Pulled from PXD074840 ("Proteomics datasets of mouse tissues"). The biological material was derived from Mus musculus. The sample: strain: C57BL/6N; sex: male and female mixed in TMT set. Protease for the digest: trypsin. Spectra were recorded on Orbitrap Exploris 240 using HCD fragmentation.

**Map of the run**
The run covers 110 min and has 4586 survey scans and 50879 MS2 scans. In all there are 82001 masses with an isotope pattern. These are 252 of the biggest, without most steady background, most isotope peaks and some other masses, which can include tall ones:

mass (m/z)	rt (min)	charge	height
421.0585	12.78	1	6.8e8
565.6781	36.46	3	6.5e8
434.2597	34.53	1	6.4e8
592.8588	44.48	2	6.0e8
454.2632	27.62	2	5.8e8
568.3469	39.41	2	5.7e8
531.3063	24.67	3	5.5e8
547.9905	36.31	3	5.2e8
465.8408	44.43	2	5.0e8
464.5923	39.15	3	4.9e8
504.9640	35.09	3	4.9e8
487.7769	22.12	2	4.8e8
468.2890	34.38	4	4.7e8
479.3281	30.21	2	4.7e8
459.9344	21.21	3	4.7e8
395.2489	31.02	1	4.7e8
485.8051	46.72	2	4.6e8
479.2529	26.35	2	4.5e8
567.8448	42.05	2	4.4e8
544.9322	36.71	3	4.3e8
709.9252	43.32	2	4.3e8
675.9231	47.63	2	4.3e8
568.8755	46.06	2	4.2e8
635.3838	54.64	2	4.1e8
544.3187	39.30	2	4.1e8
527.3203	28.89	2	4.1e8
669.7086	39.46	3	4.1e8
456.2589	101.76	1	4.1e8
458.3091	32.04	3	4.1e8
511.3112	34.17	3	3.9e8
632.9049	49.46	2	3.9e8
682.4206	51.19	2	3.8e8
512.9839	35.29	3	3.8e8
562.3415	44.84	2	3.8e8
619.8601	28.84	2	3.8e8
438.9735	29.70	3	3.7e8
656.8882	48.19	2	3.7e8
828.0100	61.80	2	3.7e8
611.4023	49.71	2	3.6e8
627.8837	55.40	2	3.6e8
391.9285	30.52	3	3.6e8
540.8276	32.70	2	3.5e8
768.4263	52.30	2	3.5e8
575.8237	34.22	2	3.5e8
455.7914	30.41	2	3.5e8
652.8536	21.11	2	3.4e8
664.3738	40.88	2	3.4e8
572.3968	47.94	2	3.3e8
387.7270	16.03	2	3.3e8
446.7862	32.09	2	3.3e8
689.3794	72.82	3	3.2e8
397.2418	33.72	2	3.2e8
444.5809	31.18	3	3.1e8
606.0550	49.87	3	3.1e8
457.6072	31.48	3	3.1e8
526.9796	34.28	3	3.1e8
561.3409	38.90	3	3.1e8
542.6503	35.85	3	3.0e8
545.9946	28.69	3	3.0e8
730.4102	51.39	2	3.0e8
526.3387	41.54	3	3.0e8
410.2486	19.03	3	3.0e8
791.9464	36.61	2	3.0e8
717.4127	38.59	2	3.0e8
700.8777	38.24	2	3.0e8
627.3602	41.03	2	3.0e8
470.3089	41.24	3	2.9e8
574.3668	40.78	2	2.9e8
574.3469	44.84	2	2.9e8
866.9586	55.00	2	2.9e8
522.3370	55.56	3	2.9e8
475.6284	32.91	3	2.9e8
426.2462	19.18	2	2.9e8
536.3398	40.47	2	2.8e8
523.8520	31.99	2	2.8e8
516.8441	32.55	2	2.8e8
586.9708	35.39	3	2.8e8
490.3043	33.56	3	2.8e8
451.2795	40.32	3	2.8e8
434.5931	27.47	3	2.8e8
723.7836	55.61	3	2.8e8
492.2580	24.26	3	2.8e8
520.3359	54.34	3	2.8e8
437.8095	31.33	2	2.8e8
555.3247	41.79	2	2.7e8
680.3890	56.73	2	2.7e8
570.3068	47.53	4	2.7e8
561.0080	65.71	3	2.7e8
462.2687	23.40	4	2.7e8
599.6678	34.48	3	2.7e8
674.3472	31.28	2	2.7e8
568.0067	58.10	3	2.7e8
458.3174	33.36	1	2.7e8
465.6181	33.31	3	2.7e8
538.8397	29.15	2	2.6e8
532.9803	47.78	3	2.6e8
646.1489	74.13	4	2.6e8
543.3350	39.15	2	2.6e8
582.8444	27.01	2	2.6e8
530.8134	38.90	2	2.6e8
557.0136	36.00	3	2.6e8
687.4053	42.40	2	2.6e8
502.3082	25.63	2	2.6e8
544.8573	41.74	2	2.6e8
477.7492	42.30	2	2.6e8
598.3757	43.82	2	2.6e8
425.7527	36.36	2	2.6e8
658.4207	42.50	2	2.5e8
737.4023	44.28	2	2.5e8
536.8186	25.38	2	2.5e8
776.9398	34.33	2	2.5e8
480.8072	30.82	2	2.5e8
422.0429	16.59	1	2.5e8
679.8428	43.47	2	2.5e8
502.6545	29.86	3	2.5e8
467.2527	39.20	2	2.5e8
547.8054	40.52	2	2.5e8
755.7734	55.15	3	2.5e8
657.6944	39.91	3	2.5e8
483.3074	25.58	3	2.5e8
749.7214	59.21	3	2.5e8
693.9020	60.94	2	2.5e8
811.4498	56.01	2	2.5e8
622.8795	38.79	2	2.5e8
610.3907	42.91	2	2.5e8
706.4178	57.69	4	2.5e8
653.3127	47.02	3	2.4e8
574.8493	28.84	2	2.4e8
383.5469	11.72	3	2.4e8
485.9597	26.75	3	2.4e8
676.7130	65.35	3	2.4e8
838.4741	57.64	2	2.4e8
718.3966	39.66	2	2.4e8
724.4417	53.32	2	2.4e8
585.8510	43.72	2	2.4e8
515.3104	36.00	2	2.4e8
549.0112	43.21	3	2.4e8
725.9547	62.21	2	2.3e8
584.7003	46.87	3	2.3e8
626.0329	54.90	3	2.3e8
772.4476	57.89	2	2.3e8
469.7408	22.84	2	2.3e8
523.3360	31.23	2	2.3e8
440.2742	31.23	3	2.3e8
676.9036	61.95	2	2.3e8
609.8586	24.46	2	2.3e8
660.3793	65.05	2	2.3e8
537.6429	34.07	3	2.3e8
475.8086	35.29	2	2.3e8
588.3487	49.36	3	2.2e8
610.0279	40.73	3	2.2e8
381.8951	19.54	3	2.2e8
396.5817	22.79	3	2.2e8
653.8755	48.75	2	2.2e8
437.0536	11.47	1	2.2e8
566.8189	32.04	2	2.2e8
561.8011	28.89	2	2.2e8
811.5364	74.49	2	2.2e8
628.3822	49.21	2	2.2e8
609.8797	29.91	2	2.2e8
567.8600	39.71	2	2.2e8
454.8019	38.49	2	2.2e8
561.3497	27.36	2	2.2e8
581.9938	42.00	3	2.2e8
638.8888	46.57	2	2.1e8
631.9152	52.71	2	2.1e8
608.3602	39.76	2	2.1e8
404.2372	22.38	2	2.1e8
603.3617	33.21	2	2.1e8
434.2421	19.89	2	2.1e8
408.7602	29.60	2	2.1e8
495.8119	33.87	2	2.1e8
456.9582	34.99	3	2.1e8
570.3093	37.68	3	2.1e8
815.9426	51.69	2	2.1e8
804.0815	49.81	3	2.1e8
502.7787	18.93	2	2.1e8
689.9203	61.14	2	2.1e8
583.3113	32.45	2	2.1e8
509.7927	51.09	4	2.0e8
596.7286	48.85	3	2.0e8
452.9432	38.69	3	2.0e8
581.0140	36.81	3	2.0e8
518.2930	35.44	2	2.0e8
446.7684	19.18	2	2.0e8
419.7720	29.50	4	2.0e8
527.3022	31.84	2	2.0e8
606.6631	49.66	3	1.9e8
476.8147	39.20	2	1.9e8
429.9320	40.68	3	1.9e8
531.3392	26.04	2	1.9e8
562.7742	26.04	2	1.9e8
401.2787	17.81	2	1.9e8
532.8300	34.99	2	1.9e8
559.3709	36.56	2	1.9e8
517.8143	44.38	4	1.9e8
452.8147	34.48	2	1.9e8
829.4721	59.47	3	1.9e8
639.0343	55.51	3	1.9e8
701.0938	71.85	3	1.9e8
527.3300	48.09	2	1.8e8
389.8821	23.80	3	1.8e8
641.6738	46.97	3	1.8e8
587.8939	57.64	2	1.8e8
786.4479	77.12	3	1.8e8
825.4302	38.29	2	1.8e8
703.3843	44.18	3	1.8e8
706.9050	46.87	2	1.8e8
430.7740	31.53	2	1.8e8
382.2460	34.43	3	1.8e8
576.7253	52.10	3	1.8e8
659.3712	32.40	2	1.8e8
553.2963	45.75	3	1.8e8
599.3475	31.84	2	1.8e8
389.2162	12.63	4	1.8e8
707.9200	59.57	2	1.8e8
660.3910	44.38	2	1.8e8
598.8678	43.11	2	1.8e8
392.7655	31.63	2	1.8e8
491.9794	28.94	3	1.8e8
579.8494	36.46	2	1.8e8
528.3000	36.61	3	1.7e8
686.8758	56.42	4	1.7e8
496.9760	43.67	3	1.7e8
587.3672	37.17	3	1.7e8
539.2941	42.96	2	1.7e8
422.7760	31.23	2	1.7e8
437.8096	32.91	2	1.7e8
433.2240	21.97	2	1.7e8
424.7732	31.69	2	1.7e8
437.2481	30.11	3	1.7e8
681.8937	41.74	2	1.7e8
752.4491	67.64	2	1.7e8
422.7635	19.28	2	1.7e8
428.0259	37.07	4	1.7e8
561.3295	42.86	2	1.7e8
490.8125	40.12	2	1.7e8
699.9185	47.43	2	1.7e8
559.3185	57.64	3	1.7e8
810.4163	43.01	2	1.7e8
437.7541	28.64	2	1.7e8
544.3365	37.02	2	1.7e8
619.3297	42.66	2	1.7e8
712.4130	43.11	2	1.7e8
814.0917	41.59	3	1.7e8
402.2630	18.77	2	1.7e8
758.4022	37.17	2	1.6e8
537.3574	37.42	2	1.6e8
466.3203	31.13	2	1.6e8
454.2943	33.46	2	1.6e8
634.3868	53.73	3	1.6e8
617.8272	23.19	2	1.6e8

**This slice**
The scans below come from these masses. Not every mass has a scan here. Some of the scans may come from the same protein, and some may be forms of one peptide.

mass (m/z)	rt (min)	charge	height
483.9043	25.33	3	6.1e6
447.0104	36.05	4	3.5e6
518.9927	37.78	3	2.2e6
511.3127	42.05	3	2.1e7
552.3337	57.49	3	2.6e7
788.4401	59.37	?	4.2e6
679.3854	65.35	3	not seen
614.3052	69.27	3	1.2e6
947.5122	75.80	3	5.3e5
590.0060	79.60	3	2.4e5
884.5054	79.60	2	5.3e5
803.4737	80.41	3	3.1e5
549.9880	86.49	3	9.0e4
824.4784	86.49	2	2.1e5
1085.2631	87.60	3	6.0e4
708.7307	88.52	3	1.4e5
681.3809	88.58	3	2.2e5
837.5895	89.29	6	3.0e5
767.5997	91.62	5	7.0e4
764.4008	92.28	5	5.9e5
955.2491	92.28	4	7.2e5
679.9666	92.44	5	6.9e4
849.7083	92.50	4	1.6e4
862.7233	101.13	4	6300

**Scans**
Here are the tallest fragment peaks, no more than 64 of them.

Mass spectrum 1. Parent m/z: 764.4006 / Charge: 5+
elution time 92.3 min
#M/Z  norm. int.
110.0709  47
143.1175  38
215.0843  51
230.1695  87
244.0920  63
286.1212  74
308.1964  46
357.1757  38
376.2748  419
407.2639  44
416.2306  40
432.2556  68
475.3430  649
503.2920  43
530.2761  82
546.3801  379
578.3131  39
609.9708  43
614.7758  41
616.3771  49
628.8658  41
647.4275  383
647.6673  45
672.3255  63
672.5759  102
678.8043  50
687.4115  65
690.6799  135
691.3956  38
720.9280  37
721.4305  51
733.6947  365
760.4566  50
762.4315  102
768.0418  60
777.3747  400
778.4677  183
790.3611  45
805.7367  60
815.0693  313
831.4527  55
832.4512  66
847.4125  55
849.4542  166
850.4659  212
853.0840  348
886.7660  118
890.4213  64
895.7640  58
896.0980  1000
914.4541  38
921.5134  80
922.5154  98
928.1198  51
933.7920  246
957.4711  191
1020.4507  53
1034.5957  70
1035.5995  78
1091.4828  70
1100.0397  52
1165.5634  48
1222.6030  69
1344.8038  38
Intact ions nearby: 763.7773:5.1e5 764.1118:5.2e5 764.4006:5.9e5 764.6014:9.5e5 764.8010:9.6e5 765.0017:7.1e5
Best candidate: [+229.1629]-GQDMETEAHQNK[+229.1629]LEEMINELAVAMTAVK[+229.1629]
Estimated confidence: high
Other contenders: none in contention
Annotated peaks: Imm-H 110.0709, intact tag 230.1695, internal QD 244.0920, internal INE 357.1757, y1 376.2748, y2 475.3430, b3 530.2761, y3 546.3801, b12^3+ 609.9708, b9^2+ 614.7758, y4 647.4275, b13^3+ 647.6673, b10^2+ 678.8043, b14^3+ 690.6799, b15^3+ 733.6947, y5-H2O 760.4566, b16^3+ 777.3747, y5 778.4677, b5 790.3611, b17^3+ 815.0693, b18^3+ 853.0840, b19^3+ 896.0980, b12^2+ 914.4541, b20^3+ 933.7920, b21^3+ 957.4711, b7 1020.4507, b8 1091.4828, b15^2+ 1100.0397, b16^2+ 1165.5634
Probable second peptide in the scan: [+229.1629]-ANYLASPPLVIAYAIAGTVR (3+), giving y4 432.2556, y5 503.2920, b3 578.3131, y6 616.3771, y7 687.4115, b4 691.3956, b5 762.4315, y9 921.5134, y10 1034.5957

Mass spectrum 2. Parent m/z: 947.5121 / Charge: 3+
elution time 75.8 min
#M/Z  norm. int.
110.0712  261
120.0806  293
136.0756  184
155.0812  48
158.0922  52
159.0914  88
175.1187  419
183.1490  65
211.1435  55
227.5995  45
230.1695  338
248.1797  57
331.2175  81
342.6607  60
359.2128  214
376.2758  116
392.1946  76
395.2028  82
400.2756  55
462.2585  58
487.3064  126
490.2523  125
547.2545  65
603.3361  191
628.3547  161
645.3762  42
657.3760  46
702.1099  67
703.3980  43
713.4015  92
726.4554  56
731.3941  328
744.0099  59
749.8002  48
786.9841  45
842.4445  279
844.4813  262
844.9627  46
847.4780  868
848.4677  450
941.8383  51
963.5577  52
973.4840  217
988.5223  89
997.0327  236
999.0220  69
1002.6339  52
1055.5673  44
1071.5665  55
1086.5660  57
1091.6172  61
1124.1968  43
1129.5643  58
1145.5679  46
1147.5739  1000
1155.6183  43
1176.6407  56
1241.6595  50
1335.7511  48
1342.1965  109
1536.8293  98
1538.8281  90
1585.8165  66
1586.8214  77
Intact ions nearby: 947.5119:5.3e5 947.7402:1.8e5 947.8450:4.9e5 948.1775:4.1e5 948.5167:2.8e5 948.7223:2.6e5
Best candidate: [+229.1629]-EMIQLPGTRPILDPSDFLGLQDR
Estimated confidence: fairly high
Other contenders: none in contention
Annotated peaks: Imm-F 120.0806, internal PG 155.0812, y1-NH3 158.0922, y1 175.1187, internal LP-CO 183.1490, internal LP 211.1435, intact tag 230.1695, a1 331.2175, b1 359.2128, a2 462.2585, b2 490.2523, b3 603.3361, b9^2+ 628.3547, a4 703.3980, b4 731.3941, b5 844.4813, b13^2+ 847.4780, y7 848.4677, parent-NH3^3+ 941.8383, b16-NH3^2+ 988.5223, b16^2+ 997.0327, y18^2+ 999.0220, y19^2+ 1055.5673, y10-H2O 1129.5643, y10 1147.5739, b19^2+ 1155.6183, y22^2+ 1241.6595, y14 1585.8165, y14 isotope 1586.8214

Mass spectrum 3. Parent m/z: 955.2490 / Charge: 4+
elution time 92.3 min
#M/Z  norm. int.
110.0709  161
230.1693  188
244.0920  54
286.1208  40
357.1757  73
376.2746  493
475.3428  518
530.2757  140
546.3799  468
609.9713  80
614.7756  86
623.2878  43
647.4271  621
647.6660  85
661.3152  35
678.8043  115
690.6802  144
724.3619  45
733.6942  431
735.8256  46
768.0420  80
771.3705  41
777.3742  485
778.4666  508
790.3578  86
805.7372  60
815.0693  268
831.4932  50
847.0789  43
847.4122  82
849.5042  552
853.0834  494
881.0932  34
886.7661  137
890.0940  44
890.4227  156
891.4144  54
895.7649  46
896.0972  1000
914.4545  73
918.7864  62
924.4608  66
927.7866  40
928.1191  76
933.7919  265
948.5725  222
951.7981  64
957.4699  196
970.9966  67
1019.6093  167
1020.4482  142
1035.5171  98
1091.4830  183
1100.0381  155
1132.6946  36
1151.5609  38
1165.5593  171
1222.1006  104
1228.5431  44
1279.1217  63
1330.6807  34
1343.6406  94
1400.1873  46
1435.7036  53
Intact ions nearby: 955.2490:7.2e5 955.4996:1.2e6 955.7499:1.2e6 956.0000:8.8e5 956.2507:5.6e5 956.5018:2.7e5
Same neutral mass as scan 1, in a different charge state and at about the same time. The peaks in common include that scan's b19^3+, b20^3+, b21^3+, y1, y2, y3, y4 and y5.
Best candidate: [+229.1629]-GQDMETEAHQNK[+229.1629]LEEMINELAVAMTAVK[+229.1629]
Estimated confidence: high
Other contenders: none in contention
Annotated peaks: Imm-H 110.0709, intact tag 230.1693, internal QD 244.0920, internal INE 357.1757, y1 376.2746, y2 475.3428, b3 530.2757, y3 546.3799, b12^3+ 609.9713, b9^2+ 614.7756, y4 647.4271, b13^3+ 647.6660, b4 661.3152, b10^2+ 678.8043, b14^3+ 690.6802, b15^3+ 733.6942, b11^2+ 735.8256, b16^3+ 777.3742, y5 778.4666, b5 790.3578, b17^3+ 815.0693, y6-H2O 831.4932, y6 849.5042, b18^3+ 853.0834, b19^3+ 896.0972, b12^2+ 914.4545, b20^3+ 933.7919, y7 948.5725, b21^3+ 957.4699, b13^2+ 970.9966, y8 1019.6093, b7 1020.4482, b14^2+ 1035.5171, b8 1091.4830, b15^2+ 1100.0381, y9 1132.6946, b16^2+ 1165.5593, b17^2+ 1222.1006, b9 1228.5431, b18^2+ 1279.1217, b19^2+ 1343.6406, b20^2+ 1400.1873, b21^2+ 1435.7036

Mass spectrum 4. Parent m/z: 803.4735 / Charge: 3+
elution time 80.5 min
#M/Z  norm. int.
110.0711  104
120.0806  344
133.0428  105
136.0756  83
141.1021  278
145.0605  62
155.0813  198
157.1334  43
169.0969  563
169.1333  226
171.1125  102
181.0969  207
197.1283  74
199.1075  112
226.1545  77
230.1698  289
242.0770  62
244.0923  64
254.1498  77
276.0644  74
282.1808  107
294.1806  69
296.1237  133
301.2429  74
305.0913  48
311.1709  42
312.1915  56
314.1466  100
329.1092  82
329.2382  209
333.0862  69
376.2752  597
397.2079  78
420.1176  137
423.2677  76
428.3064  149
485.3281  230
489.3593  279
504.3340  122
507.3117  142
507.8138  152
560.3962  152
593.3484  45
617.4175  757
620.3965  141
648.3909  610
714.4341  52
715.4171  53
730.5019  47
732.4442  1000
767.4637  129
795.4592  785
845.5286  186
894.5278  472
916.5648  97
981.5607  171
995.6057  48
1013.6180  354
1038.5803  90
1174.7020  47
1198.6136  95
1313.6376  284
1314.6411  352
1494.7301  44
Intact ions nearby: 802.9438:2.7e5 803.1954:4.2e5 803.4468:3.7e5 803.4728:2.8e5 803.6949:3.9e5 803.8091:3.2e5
Best candidate: NAQVAQSPVLLLGGAASTLLQK[+229.1629]
Estimated confidence: fairly high
Other contenders: none in contention
Annotated peaks: intact tag 230.1698, b3 314.1466, y1 376.2752, y2 504.3340, y3 617.4175, y4 730.5019, y10 1174.7020

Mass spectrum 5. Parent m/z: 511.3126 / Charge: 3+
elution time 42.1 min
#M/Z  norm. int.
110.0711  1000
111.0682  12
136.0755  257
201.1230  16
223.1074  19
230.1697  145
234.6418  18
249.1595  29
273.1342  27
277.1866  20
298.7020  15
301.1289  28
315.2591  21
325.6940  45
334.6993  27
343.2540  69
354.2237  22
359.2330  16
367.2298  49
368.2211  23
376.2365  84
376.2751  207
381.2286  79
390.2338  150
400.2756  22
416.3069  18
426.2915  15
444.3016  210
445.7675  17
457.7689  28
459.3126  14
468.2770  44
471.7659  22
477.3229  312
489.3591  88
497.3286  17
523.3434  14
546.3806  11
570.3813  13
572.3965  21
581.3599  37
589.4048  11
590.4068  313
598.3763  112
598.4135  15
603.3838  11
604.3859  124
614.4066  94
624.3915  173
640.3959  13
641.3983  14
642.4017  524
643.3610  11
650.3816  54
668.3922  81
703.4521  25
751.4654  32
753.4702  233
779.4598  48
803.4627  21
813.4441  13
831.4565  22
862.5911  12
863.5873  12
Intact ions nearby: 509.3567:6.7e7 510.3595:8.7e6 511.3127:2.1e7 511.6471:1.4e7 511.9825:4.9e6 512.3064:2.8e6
Best candidate: [+229.1629]-LTPTHYLTK[+229.1629]
Estimated confidence: high
Other contenders: none in contention
Annotated peaks: Imm-H 110.0711, Imm-Y 136.0755, intact tag 230.1697, internal HY-CO 273.1342, internal HY 301.1289, a1 315.2591, b1 343.2540, y1 376.2751, b5-H2O^2+ 381.2286, b5^2+ 390.2338, a2 416.3069, b2-H2O 426.2915, b2 444.3016, y5^2+ 445.7675, y2-H2O 459.3126, b6^2+ 471.7659, y2 477.3229, b3-H2O 523.3434, y3-H2O 572.3965, y3 590.4068, a4 614.4066, b4-H2O 624.3915, b4 642.4017, a5 751.4654, y4 753.4702, b5 779.4598

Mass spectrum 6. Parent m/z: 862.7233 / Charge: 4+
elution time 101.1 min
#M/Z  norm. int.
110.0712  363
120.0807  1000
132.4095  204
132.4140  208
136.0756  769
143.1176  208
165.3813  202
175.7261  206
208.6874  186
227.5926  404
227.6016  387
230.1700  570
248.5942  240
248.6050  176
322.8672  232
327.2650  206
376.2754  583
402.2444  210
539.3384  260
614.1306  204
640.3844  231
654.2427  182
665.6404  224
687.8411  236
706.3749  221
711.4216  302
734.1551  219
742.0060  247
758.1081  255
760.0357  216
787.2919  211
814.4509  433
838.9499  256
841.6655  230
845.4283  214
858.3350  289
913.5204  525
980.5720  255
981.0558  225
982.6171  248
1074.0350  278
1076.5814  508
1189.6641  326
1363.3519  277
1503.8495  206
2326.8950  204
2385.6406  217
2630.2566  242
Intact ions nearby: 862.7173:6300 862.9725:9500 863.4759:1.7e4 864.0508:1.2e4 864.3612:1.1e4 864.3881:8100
Best candidate: [+229.1629]-LDELGGVYLQFEEGLELTALFVAATYK[+229.1629]
Estimated confidence: fairly high
Other contenders: none in contention
Annotated peaks: Imm-F 120.0807, Imm-Y 136.0756, intact tag 230.1700, y1 376.2754, y2 539.3384, y3 640.3844, y4 711.4216, b6 814.4509, b7 913.5204, b8 1076.5814, b9 1189.6641

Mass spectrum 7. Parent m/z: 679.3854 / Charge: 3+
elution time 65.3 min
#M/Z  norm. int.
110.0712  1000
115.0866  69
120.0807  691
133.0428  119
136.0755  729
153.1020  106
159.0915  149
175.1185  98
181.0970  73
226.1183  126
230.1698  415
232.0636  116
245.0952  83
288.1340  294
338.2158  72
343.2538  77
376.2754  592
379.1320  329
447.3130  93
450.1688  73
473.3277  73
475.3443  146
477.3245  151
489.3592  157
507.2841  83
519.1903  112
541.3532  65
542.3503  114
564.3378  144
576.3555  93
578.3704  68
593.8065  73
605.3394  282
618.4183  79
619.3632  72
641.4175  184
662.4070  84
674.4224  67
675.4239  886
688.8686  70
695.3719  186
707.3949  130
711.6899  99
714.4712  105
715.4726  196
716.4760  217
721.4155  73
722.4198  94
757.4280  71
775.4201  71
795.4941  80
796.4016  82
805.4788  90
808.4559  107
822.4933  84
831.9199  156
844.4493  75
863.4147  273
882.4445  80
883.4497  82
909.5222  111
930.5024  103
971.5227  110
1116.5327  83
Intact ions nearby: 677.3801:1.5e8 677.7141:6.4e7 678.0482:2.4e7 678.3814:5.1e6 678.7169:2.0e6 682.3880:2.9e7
Best candidate: [+229.1629]-VVNVPGLYC[+57.0215]SGWVK[+229.1629]
Estimated confidence: fairly high
Other contenders: none in contention
Annotated peaks: Imm-C(cam) 133.0428, Imm-Y 136.0755, Imm-W 159.0915, intact tag 230.1698, y1 376.2754, y2 475.3443, b3 542.3503, b4 641.4175, b6 795.4941, y5 805.4788

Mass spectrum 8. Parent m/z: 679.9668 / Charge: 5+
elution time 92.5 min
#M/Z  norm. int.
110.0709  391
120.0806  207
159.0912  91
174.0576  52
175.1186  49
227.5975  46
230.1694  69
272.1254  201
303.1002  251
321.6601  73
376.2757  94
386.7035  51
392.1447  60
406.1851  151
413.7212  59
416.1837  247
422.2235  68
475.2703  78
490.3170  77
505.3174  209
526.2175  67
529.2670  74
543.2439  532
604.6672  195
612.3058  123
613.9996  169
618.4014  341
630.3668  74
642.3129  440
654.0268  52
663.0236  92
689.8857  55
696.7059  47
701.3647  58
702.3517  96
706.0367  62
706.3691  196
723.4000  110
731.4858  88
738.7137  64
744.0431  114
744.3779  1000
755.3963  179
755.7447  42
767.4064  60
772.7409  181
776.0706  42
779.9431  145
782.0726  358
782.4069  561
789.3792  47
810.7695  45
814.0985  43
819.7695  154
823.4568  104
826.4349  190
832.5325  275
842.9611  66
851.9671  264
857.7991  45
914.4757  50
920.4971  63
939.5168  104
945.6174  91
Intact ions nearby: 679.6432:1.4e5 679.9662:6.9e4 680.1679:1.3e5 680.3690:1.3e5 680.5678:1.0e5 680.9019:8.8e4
Best candidate: [+229.1629]-DIEDSIK[+229.1629]GELSGHFEDLLLAIVHC[+57.0215]AR
Estimated confidence: high
Other contenders: none in contention
Annotated peaks: Imm-H 110.0709, Imm-F 120.0806, y1 175.1186, intact tag 230.1694, y4^2+ 272.1254, y5^2+ 321.6601, internal FED 392.1447, y3 406.1851, y7^2+ 413.7212, y4-NH3 526.2175, y4 543.2439, b13^3+ 613.9996, b7^2+ 630.3668, y5 642.3129, b14^3+ 663.0236, b4 702.3517, b15^3+ 706.0367, b9^2+ 723.4000, b16^3+ 744.3779, y6 755.3963, b10^2+ 779.9431, b17^3+ 782.0726, b17^3+ isotope 782.4069, b5 789.3792, b18^3+ 819.7695, b11^2+ 823.4568, y7 826.4349, b12-H2O^2+ 842.9611, b12^2+ 851.9671, b13^2+ 920.4971, y8 939.5168

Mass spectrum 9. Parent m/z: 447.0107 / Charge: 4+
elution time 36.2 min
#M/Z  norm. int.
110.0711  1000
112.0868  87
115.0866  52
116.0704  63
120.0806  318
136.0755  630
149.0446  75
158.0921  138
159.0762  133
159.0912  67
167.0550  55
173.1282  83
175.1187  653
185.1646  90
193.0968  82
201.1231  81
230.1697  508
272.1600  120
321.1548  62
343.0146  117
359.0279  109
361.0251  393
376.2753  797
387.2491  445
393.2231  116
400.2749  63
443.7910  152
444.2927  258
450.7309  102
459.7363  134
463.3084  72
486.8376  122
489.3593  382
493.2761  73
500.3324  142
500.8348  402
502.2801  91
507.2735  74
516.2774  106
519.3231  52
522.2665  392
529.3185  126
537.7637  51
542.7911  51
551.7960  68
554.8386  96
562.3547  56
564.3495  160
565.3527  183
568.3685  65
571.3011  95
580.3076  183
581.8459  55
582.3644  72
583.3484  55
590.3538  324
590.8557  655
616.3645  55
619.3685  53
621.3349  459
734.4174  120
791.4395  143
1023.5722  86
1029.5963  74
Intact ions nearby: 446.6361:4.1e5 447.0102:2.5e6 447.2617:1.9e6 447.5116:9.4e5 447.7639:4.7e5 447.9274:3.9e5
Best candidate: unidentified

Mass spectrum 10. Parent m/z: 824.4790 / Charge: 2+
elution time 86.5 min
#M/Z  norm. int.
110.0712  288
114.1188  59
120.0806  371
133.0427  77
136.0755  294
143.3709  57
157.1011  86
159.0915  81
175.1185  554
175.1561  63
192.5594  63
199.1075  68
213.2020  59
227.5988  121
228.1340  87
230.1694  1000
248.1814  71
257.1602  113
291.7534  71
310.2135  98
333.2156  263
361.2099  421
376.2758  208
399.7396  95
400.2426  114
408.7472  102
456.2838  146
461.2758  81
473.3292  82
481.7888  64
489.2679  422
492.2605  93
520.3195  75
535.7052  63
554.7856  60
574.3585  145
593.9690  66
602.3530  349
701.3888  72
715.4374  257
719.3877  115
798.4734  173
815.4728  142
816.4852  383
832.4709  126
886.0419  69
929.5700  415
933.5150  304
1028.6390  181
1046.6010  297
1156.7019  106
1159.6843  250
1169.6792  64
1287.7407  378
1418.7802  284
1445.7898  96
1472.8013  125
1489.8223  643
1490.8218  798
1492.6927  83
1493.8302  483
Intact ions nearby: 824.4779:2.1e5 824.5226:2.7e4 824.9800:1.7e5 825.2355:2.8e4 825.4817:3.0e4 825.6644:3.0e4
Best candidate: [+229.1629]-MQLLTLVQSMVR
Estimated confidence: high
Other contenders: none in contention
Annotated peaks: y1 175.1185, internal VQ 228.1340, intact tag 230.1694, y2-NH3 257.1602, a1 333.2156, b1 361.2099, internal QLLT 456.2838, a2 461.2758, b2 489.2679, y4 492.2605, a3 574.3585, b3 602.3530, b4 715.4374, y6 719.3877, b5-H2O 798.4734, parent-H2O^2+ 815.4728, b5 816.4852, y7 832.4709, b6 929.5700, y8 933.5150, b7 1028.6390, y9 1046.6010, b8 1156.7019, y10 1159.6843, y11 1287.7407

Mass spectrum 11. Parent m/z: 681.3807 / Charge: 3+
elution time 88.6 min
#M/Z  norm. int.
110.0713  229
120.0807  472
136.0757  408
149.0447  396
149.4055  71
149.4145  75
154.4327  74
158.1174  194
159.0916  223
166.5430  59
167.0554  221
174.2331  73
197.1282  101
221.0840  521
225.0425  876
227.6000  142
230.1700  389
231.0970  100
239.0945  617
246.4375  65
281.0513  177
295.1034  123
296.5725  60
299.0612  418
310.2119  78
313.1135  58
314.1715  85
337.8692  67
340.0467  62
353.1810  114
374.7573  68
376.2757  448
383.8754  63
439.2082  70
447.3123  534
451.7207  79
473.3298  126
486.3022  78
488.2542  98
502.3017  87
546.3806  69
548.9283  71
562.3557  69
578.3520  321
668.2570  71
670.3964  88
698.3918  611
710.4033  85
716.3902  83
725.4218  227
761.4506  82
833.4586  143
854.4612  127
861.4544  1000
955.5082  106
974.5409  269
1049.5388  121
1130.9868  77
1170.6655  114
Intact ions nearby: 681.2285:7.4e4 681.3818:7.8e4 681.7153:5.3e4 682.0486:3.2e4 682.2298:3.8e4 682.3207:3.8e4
Best candidate: [+229.1629]-EEPIYIITEFMAK[+229.1629]
Estimated confidence: high
Other contenders: none in contention
Annotated peaks: Imm-F 120.0807, Imm-Y 136.0757, intact tag 230.1700, internal TE 231.0970, y1 376.2757, y2 447.3123, b2 488.2542, y3 578.3520, a4 670.3964, b4 698.3918, y4 725.4218, y12-H2O^2+ 833.4586, y5 854.4612, b5 861.4544, y6 955.5082, b6 974.5409, b8-H2O 1170.6655

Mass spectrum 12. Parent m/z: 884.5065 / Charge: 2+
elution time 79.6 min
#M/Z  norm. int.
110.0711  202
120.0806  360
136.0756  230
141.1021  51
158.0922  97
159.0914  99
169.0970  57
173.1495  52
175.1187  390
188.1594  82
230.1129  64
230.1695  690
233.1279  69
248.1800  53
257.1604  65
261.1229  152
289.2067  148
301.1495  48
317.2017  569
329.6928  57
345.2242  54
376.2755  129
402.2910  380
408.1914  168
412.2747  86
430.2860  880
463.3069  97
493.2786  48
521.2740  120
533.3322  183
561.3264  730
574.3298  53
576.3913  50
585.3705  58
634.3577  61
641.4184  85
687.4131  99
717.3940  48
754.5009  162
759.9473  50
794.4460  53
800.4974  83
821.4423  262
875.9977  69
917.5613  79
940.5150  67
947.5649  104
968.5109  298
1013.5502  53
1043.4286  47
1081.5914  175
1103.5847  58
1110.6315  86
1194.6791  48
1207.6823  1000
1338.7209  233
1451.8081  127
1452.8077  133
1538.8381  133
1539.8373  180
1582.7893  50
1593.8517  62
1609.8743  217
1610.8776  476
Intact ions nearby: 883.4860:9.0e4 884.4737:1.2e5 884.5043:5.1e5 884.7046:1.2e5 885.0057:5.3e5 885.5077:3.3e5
Best candidate: [+229.1629]-SLMPYFLLTQAVR
Estimated confidence: high
Other contenders: none in contention
Annotated peaks: Imm-F 120.0806, Imm-Y 136.0756, y1-NH3 158.0922, y1 175.1187, internal TQ 230.1129, intact tag 230.1695, internal PY-CO 233.1279, y2-NH3 257.1604, internal PY 261.1229, a1 289.2067, internal TQA 301.1495, b1 317.2017, y3 345.2242, a2 402.2910, internal PYF 408.1914, b2-H2O 412.2747, b2 430.2860, internal PYFL 521.2740, a3 533.3322, b3 561.3264, y5 574.3298, internal PYFLL 634.3577, y6 687.4131, y7 800.4974, b5 821.4423, parent-NH3^2+ 875.9977, a6 940.5150, y8 947.5649, b6 968.5109, b7 1081.5914, y9 1110.6315, b8 1194.6791, y10 1207.6823, y11 1338.7209, y12 1451.8081, y12 isotope 1452.8077

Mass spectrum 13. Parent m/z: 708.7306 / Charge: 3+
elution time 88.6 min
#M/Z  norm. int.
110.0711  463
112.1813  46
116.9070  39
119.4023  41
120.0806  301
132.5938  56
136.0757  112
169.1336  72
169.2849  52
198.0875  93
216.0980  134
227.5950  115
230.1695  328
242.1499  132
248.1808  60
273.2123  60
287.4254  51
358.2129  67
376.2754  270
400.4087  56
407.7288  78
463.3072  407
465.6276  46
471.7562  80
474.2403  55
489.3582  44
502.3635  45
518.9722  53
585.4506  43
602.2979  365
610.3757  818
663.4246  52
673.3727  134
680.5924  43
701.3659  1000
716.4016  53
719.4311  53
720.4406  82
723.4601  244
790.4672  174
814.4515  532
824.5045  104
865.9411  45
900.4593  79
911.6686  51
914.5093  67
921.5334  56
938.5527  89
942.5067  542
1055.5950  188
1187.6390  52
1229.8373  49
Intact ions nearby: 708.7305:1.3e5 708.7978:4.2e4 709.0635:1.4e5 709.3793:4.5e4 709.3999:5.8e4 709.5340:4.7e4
Best candidate: [+229.1629]-EDQVIQLMNTIFSK[+229.1629]
Estimated confidence: high
Other contenders: none in contention
Annotated peaks: Imm-F 120.0806, internal NT-H2O 198.0875, internal NT 216.0980, intact tag 230.1695, internal IQ 242.1499, y1 376.2754, y2 463.3072, b2 474.2403, b3 602.2979, y3 610.3757, a4 673.3727, b4 701.3659, y4 723.4601, b5 814.4515, y5 824.5045, a6 914.5093, y6 938.5527, b6 942.5067, b7 1055.5950

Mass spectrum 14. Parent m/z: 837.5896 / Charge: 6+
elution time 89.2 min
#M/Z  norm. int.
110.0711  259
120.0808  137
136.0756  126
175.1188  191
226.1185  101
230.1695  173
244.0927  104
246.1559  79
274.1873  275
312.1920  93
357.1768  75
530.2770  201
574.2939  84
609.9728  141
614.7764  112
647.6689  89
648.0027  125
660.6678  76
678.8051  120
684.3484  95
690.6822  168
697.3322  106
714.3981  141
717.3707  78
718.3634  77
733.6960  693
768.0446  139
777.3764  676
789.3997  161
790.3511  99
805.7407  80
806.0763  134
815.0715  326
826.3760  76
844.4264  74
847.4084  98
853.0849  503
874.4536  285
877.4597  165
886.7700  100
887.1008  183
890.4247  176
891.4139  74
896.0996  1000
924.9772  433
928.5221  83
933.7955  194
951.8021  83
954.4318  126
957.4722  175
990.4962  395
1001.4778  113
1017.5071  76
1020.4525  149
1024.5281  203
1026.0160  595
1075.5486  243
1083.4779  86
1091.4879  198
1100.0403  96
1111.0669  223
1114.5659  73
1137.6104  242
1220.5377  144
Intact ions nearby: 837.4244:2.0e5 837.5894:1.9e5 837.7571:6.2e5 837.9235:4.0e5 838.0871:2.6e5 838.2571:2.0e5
Best candidate: [+229.1629]-GQDMETEAHQNK[+229.1629]LEEMINELAVAMTAVK[+229.1629]HEQEYMEVR selected as M+1
Estimated confidence: high
Other contenders: none in contention
Annotated peaks: Imm-H 110.0711, Imm-Y 136.0756, y1 175.1188, intact tag 230.1695, internal QD 244.0927, y2 274.1873, internal INE 357.1768, b3 530.2770, b12^3+ 609.9728, b9^2+ 614.7764, b13^3+ 647.6689, b13^3+ isotope 648.0027, y14^3+ 660.6678, b10^2+ 678.8051, y15^3+ 684.3484, b14^3+ 690.6822, y5 697.3322, y16^3+ 717.3707, b15^3+ 733.6960, b16^3+ 777.3764, y10^2+ 789.3997, b17^3+ 815.0715, y6 826.3760, b18^3+ 853.0849, y12^2+ 874.4536, b6 891.4139, b19^3+ 896.0996, y13^2+ 924.9772, b20^3+ 933.7955, y7 954.4318, b21^3+ 957.4722, y14^2+ 990.4962, y15-NH3^2+ 1017.5071, b7 1020.4525, y15^2+ 1026.0160, y16^2+ 1075.5486, y8 1083.4779, b8 1091.4879, b15^2+ 1100.0403, y17^2+ 1111.0669, y9 1220.5377

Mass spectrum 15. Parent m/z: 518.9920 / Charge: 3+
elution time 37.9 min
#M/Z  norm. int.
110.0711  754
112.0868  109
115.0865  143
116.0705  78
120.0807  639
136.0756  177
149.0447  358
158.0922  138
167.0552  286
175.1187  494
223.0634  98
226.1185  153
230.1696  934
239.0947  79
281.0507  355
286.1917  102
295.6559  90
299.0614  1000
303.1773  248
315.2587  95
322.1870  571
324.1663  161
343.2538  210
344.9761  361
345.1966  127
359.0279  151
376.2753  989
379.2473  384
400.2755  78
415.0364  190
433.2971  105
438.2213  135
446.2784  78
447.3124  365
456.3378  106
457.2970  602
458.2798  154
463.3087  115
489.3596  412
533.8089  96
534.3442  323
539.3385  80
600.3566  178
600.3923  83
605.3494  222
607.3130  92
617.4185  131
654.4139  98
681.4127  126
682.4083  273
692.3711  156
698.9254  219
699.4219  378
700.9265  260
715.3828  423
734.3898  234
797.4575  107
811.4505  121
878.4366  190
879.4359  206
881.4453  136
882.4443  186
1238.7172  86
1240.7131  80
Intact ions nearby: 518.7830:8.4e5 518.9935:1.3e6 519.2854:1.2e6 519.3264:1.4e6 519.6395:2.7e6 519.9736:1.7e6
Best candidate: [+229.1629]-K[+229.1629]AC[+57.0215]TFIK[+229.1629]
Estimated confidence: low
Other contenders: [+229.1629]-IGQSK[+229.1629]IFFR selected as M+1 (very low)
Annotated peaks for the leading candidate: Imm-F 120.0807, intact tag 230.1696, y1 376.2753, y2 489.3596, b5^2+ 533.8089

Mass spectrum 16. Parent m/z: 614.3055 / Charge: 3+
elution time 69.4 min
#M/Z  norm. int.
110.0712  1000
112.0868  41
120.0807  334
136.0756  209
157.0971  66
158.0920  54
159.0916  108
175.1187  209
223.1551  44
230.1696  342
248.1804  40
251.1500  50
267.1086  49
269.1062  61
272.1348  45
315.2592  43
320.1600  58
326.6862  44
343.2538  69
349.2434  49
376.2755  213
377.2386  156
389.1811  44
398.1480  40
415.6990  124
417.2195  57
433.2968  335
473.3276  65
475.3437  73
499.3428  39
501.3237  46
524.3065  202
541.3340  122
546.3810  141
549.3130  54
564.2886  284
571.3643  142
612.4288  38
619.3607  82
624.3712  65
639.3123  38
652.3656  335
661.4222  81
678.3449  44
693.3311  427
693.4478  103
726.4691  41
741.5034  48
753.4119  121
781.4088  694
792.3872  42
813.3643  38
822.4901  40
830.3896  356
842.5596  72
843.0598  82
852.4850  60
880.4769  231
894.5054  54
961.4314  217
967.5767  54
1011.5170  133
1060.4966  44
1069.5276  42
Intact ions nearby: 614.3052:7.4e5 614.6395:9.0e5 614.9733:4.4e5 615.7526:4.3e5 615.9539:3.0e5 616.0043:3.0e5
Best candidate: [+229.1629]-FFQEVMHEFQNR
Estimated confidence: high
Other contenders: none in contention
Annotated peaks: Imm-H 110.0712, Imm-R-NH3 112.0868, Imm-F 120.0807, y1-NH3 158.0920, y1 175.1187, intact tag 230.1696, internal HE 267.1086, internal MH 269.1062, y2-NH3 272.1348, a1 349.2434, b1 377.2386, internal MHE 398.1480, y6^2+ 415.6990, y3 417.2195, b2 524.3065, y4 564.2886, a3 624.3712, b8^2+ 639.3123, b3 652.3656, y5 693.3311, a4 753.4119, b4 781.4088, y6-NH3 813.3643, y6 830.3896, a5 852.4850, b5 880.4769, y7 961.4314, b6 1011.5170, y8 1060.4966

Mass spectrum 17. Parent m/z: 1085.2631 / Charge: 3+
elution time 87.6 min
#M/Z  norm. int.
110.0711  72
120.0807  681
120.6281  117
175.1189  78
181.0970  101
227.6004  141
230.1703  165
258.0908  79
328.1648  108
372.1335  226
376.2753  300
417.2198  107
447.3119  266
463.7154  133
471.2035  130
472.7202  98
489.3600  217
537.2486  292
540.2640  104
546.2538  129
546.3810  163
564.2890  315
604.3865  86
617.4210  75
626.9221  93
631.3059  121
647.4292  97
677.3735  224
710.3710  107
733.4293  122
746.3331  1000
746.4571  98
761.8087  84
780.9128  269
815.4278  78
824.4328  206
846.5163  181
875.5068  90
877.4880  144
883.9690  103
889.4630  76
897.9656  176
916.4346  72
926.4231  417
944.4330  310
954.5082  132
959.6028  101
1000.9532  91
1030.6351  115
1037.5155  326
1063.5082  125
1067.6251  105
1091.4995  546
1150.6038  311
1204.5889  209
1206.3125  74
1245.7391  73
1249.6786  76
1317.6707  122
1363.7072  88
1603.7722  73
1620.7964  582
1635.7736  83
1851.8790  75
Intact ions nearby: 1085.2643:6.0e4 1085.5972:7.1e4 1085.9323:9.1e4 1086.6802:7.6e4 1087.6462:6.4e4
Best candidate: [+229.1629]-RGPTGVITTTMTDSFLTSQALLEDLK[+229.1629]
Estimated confidence: fairly high
Other contenders: none in contention
Annotated peaks: Imm-F 120.0807, intact tag 230.1703, y1 376.2753, y2 489.3600, y3 604.3865, y4 733.4293, b13^2+ 780.9128, b14-H2O^2+ 815.4278, b14^2+ 824.4328, y5 846.5163, b15^2+ 897.9656, b16^2+ 954.5082, y6 959.6028, y7 1030.6351
Probable second peptide in the scan: [+229.1629]-GSPC[+57.0215]DPTFILSC[+57.0215]APC[+57.0215]NVIC[+57.0215]SIIFQNR (3+), giving y1 175.1189, y3 417.2198, y4 564.2890, b4 631.3059, y5 677.3735, b5 746.3331, y7 877.4880, b7 944.4330, y8 1037.5155, b8 1091.4995, y9 1150.6038, b9 1204.5889, y10 1249.6786, b10 1317.6707, y11 1363.7072, y13 1620.7964, b13 1635.7736

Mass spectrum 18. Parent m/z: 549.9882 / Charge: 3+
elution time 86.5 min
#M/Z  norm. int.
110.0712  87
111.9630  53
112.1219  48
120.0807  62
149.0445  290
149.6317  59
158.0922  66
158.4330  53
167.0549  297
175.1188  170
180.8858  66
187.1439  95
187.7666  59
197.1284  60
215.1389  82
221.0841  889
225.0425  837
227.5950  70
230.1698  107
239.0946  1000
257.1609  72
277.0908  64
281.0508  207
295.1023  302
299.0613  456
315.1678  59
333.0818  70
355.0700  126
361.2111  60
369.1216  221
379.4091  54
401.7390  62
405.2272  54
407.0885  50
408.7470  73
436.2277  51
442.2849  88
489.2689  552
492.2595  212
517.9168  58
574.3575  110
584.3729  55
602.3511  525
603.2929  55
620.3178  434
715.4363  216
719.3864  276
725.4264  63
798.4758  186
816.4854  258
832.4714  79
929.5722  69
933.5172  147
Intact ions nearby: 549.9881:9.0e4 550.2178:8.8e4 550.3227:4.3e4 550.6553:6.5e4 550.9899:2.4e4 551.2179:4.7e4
The same neutral mass as scan 10, at another charge and at about the same time. The peaks in common include scan 10's b4, b5, b6, y1, y4, y6, y7 and y8.
Best candidate: [+229.1629]-MQLLTLVQSMVR
Estimated confidence: high
Other contenders: none in contention
Annotated peaks: y1-NH3 158.0922, y1 175.1188, intact tag 230.1698, y2-NH3 257.1609, internal VQS 315.1678, b1 361.2111, y3 405.2272, b2 489.2689, y4 492.2595, a3 574.3575, b3 602.3511, y5-NH3 603.2929, y5 620.3178, b4 715.4363, y6 719.3864, b5-H2O 798.4758, b5 816.4854, y7 832.4714, b6 929.5722, y8 933.5172

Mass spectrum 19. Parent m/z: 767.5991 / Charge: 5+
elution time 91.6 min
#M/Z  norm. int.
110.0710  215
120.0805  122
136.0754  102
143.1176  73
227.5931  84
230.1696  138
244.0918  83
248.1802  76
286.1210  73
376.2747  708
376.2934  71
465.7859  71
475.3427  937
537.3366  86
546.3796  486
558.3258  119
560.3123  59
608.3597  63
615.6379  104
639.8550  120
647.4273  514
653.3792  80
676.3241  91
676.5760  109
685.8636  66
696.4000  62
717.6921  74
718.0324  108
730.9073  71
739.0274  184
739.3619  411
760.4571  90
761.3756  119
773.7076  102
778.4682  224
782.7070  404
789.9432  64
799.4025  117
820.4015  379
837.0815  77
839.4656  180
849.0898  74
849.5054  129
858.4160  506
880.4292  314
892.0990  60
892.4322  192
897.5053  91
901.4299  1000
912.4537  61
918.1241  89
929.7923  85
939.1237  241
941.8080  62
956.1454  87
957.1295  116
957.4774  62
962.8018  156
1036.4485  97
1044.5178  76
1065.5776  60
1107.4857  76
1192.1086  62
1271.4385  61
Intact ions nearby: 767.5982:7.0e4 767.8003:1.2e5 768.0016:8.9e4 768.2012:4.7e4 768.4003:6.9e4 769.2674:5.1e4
Compared with scan 3, the neutral mass is about 15.99 Da heavier. Recurring here: that scan's y1, y2, y3, y4, y5 and y6. Moved by the same mass, divided by the ion's charge: scan 3's b7 to 1036.4485, b8 to 1107.4857, b15^3+ to 739.0274, b16^3+ to 782.7070, b17^3+ to 820.4015.
Best candidate: [+229.1629]-GQDM[+15.9949]ETEAHQNK[+229.1629]LEEMINELAVAMTAVK[+229.1629]
Estimated confidence: high
Other contenders: none in contention
Annotated peaks: Imm-H 110.0710, intact tag 230.1696, internal QD 244.0918, y1 376.2747, y7-H2O^2+ 465.7859, y2 475.3427, y3 546.3796, y4 647.4273, b15^3+ 739.0274, b15^3+ isotope 739.3619, y5-H2O 760.4571, y5 778.4682, b16^3+ 782.7070, b17^3+ 820.4015, y6 849.5054, b18^3+ 858.4160, b19^3+ 901.4299, b20^3+ 939.1237, b21^3+ 962.8018, b7 1036.4485, b8 1107.4857

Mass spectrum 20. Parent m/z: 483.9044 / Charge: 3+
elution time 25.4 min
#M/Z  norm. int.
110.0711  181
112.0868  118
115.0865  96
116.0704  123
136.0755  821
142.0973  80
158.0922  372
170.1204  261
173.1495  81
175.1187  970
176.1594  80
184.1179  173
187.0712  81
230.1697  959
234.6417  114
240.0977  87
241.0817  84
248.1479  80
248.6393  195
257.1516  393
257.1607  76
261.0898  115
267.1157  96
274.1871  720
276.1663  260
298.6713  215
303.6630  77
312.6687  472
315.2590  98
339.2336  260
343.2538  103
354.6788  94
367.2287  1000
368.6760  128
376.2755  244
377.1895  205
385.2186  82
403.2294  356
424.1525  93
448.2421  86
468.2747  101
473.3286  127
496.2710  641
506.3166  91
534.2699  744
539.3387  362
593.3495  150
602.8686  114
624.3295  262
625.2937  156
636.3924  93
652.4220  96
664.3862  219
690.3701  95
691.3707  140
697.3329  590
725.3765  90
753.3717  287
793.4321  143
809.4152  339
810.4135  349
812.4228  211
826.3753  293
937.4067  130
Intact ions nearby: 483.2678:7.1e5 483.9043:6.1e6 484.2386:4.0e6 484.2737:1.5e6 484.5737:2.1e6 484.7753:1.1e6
Best candidate: [+229.1629]-HEQEYMEVR
Estimated confidence: high
Other contenders: none in contention
Annotated peaks: Imm-H 110.0711, Imm-R-NH3 112.0868, Imm-Y 136.0755, y1-NH3 158.0922, y1 175.1187, b1^2+ 184.1179, intact tag 230.1697, b2^2+ 248.6393, y2-NH3 257.1607, internal ME 261.0898, y2 274.1871, b3-H2O^2+ 303.6630, b3^2+ 312.6687, a1 339.2336, b1 367.2287, b4-NH3^2+ 368.6760, b4^2+ 377.1895, y3-H2O 385.2186, y3 403.2294, internal EYM 424.1525, a2 468.2747, b2 496.2710, y4 534.2699, b3 624.3295, y5 697.3329, a4 725.3765, b4 753.3717, y6 826.3753, y7-NH3 937.4067

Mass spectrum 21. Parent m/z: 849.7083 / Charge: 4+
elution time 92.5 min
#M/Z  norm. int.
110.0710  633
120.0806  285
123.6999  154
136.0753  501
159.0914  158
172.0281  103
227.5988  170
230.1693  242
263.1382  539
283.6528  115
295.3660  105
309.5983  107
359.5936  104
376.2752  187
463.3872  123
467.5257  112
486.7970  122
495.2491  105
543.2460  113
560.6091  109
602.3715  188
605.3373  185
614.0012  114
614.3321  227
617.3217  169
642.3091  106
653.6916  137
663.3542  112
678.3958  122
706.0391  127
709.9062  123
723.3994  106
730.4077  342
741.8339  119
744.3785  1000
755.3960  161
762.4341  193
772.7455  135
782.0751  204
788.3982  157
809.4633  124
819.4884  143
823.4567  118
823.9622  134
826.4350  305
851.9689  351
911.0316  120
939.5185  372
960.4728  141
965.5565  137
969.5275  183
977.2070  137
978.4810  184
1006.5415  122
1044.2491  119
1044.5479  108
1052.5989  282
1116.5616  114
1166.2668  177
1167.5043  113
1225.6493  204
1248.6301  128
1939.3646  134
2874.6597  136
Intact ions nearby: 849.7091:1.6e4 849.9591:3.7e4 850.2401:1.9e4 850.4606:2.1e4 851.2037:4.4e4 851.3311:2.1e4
The same neutral mass as scan 8, in a different charge state and at about the same time. Shared peaks include that scan's b15^3+, b16^3+, b17^3+, y4, y5, y6, y7 and y8.
Best candidate: [+229.1629]-DIEDSIK[+229.1629]GELSGHFEDLLLAIVHC[+57.0215]AR
Estimated confidence: fairly high
Other contenders: none in contention
Annotated peaks: Imm-H 110.0710, Imm-F 120.0806, intact tag 230.1693, y4 543.2460, b13^3+ 614.0012, b13^3+ isotope 614.3321, y5 642.3091, b15^3+ 706.0391, b9^2+ 723.3994, b16^3+ 744.3785, y6 755.3960, b17^3+ 782.0751, b11^2+ 823.4567, b11^2+ isotope 823.9622, y7 826.4350, b12^2+ 851.9689, y8 939.5185, y9 1052.5989

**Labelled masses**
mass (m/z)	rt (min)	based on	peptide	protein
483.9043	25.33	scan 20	[+229.1629]-HEQEYMEVR	Tmed2
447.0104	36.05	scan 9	no label	-
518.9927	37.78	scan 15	[+229.1629]-K[+229.1629]AC[+57.0215]TFIK[+229.1629] (only a guess)	Rpn2, if the peptide is right
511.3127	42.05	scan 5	[+229.1629]-LTPTHYLTK[+229.1629]	Rpn2
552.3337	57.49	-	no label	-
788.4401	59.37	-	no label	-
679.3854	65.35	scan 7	[+229.1629]-VVNVPGLYC[+57.0215]SGWVK[+229.1629]	Fdxr
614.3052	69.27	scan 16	[+229.1629]-FFQEVMHEFQNR	Gimap4
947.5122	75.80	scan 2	[+229.1629]-EMIQLPGTRPILDPSDFLGLQDR	Fdxr
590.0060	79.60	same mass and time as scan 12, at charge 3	[+229.1629]-SLMPYFLLTQAVR	Psmd3
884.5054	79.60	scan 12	[+229.1629]-SLMPYFLLTQAVR	Psmd3
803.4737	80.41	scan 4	NAQVAQSPVLLLGGAASTLLQK[+229.1629]	Ilvbl
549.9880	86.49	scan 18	[+229.1629]-MQLLTLVQSMVR	Gimap4
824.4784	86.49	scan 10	[+229.1629]-MQLLTLVQSMVR	Gimap4
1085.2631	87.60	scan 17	[+229.1629]-RGPTGVITTTMTDSFLTSQALLEDLK[+229.1629]	Fdxr
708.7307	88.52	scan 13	[+229.1629]-EDQVIQLMNTIFSK[+229.1629]	Rpn2
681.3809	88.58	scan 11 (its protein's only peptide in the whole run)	[+229.1629]-EEPIYIITEFMAK[+229.1629]	Lyn (rests on one peptide)
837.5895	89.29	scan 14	[+229.1629]-GQDMETEAHQNK[+229.1629]LEEMINELAVAMTAVK[+229.1629]HEQEYMEVR selected as M+1	Tmed2
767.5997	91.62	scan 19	[+229.1629]-GQDM[+15.9949]ETEAHQNK[+229.1629]LEEMINELAVAMTAVK[+229.1629]	Tmed2
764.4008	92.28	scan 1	[+229.1629]-GQDMETEAHQNK[+229.1629]LEEMINELAVAMTAVK[+229.1629]	Tmed2
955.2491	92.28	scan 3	[+229.1629]-GQDMETEAHQNK[+229.1629]LEEMINELAVAMTAVK[+229.1629]	Tmed2
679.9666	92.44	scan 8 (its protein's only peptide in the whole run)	[+229.1629]-DIEDSIK[+229.1629]GELSGHFEDLLLAIVHC[+57.0215]AR	Anxa3 (rests on one peptide)
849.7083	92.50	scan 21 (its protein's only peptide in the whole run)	[+229.1629]-DIEDSIK[+229.1629]GELSGHFEDLLLAIVHC[+57.0215]AR	Anxa3 (rests on one peptide)
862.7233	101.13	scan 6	[+229.1629]-LDELGGVYLQFEEGLELTALFVAATYK[+229.1629]	Rpn2

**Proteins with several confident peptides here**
- Scans 1, 3, 14, 19 and 20: 3 peptides of Transmembrane emp24 domain-containing protein 2 (Tmed2, Q9R0Q3). These scans cover residues 118-154 of its 201 residues.
- Scans 2, 7 and 17: 3 peptides of NADPH:adrenodoxin oxidoreductase, mitochondrial (Fdxr, Q61578). These scans cover residues 246-268 and 390-429 of its 494 residues.
- Scans 5, 6 and 13: 3 peptides of Dolichyl-diphosphooligosaccharide--protein glycosyltransferase subunit 2 (Rpn2, Q9DBG6). These scans cover residues 23-31, 191-217 and 230-243 of its 631 residues. Scan 15 may belong here too.
- Scans 10, 16 and 18: 2 peptides of GTPase IMAP family member 4 (Gimap4, Q99JY3). These scans cover residues 174-185 and 203-214 of its 328 residues.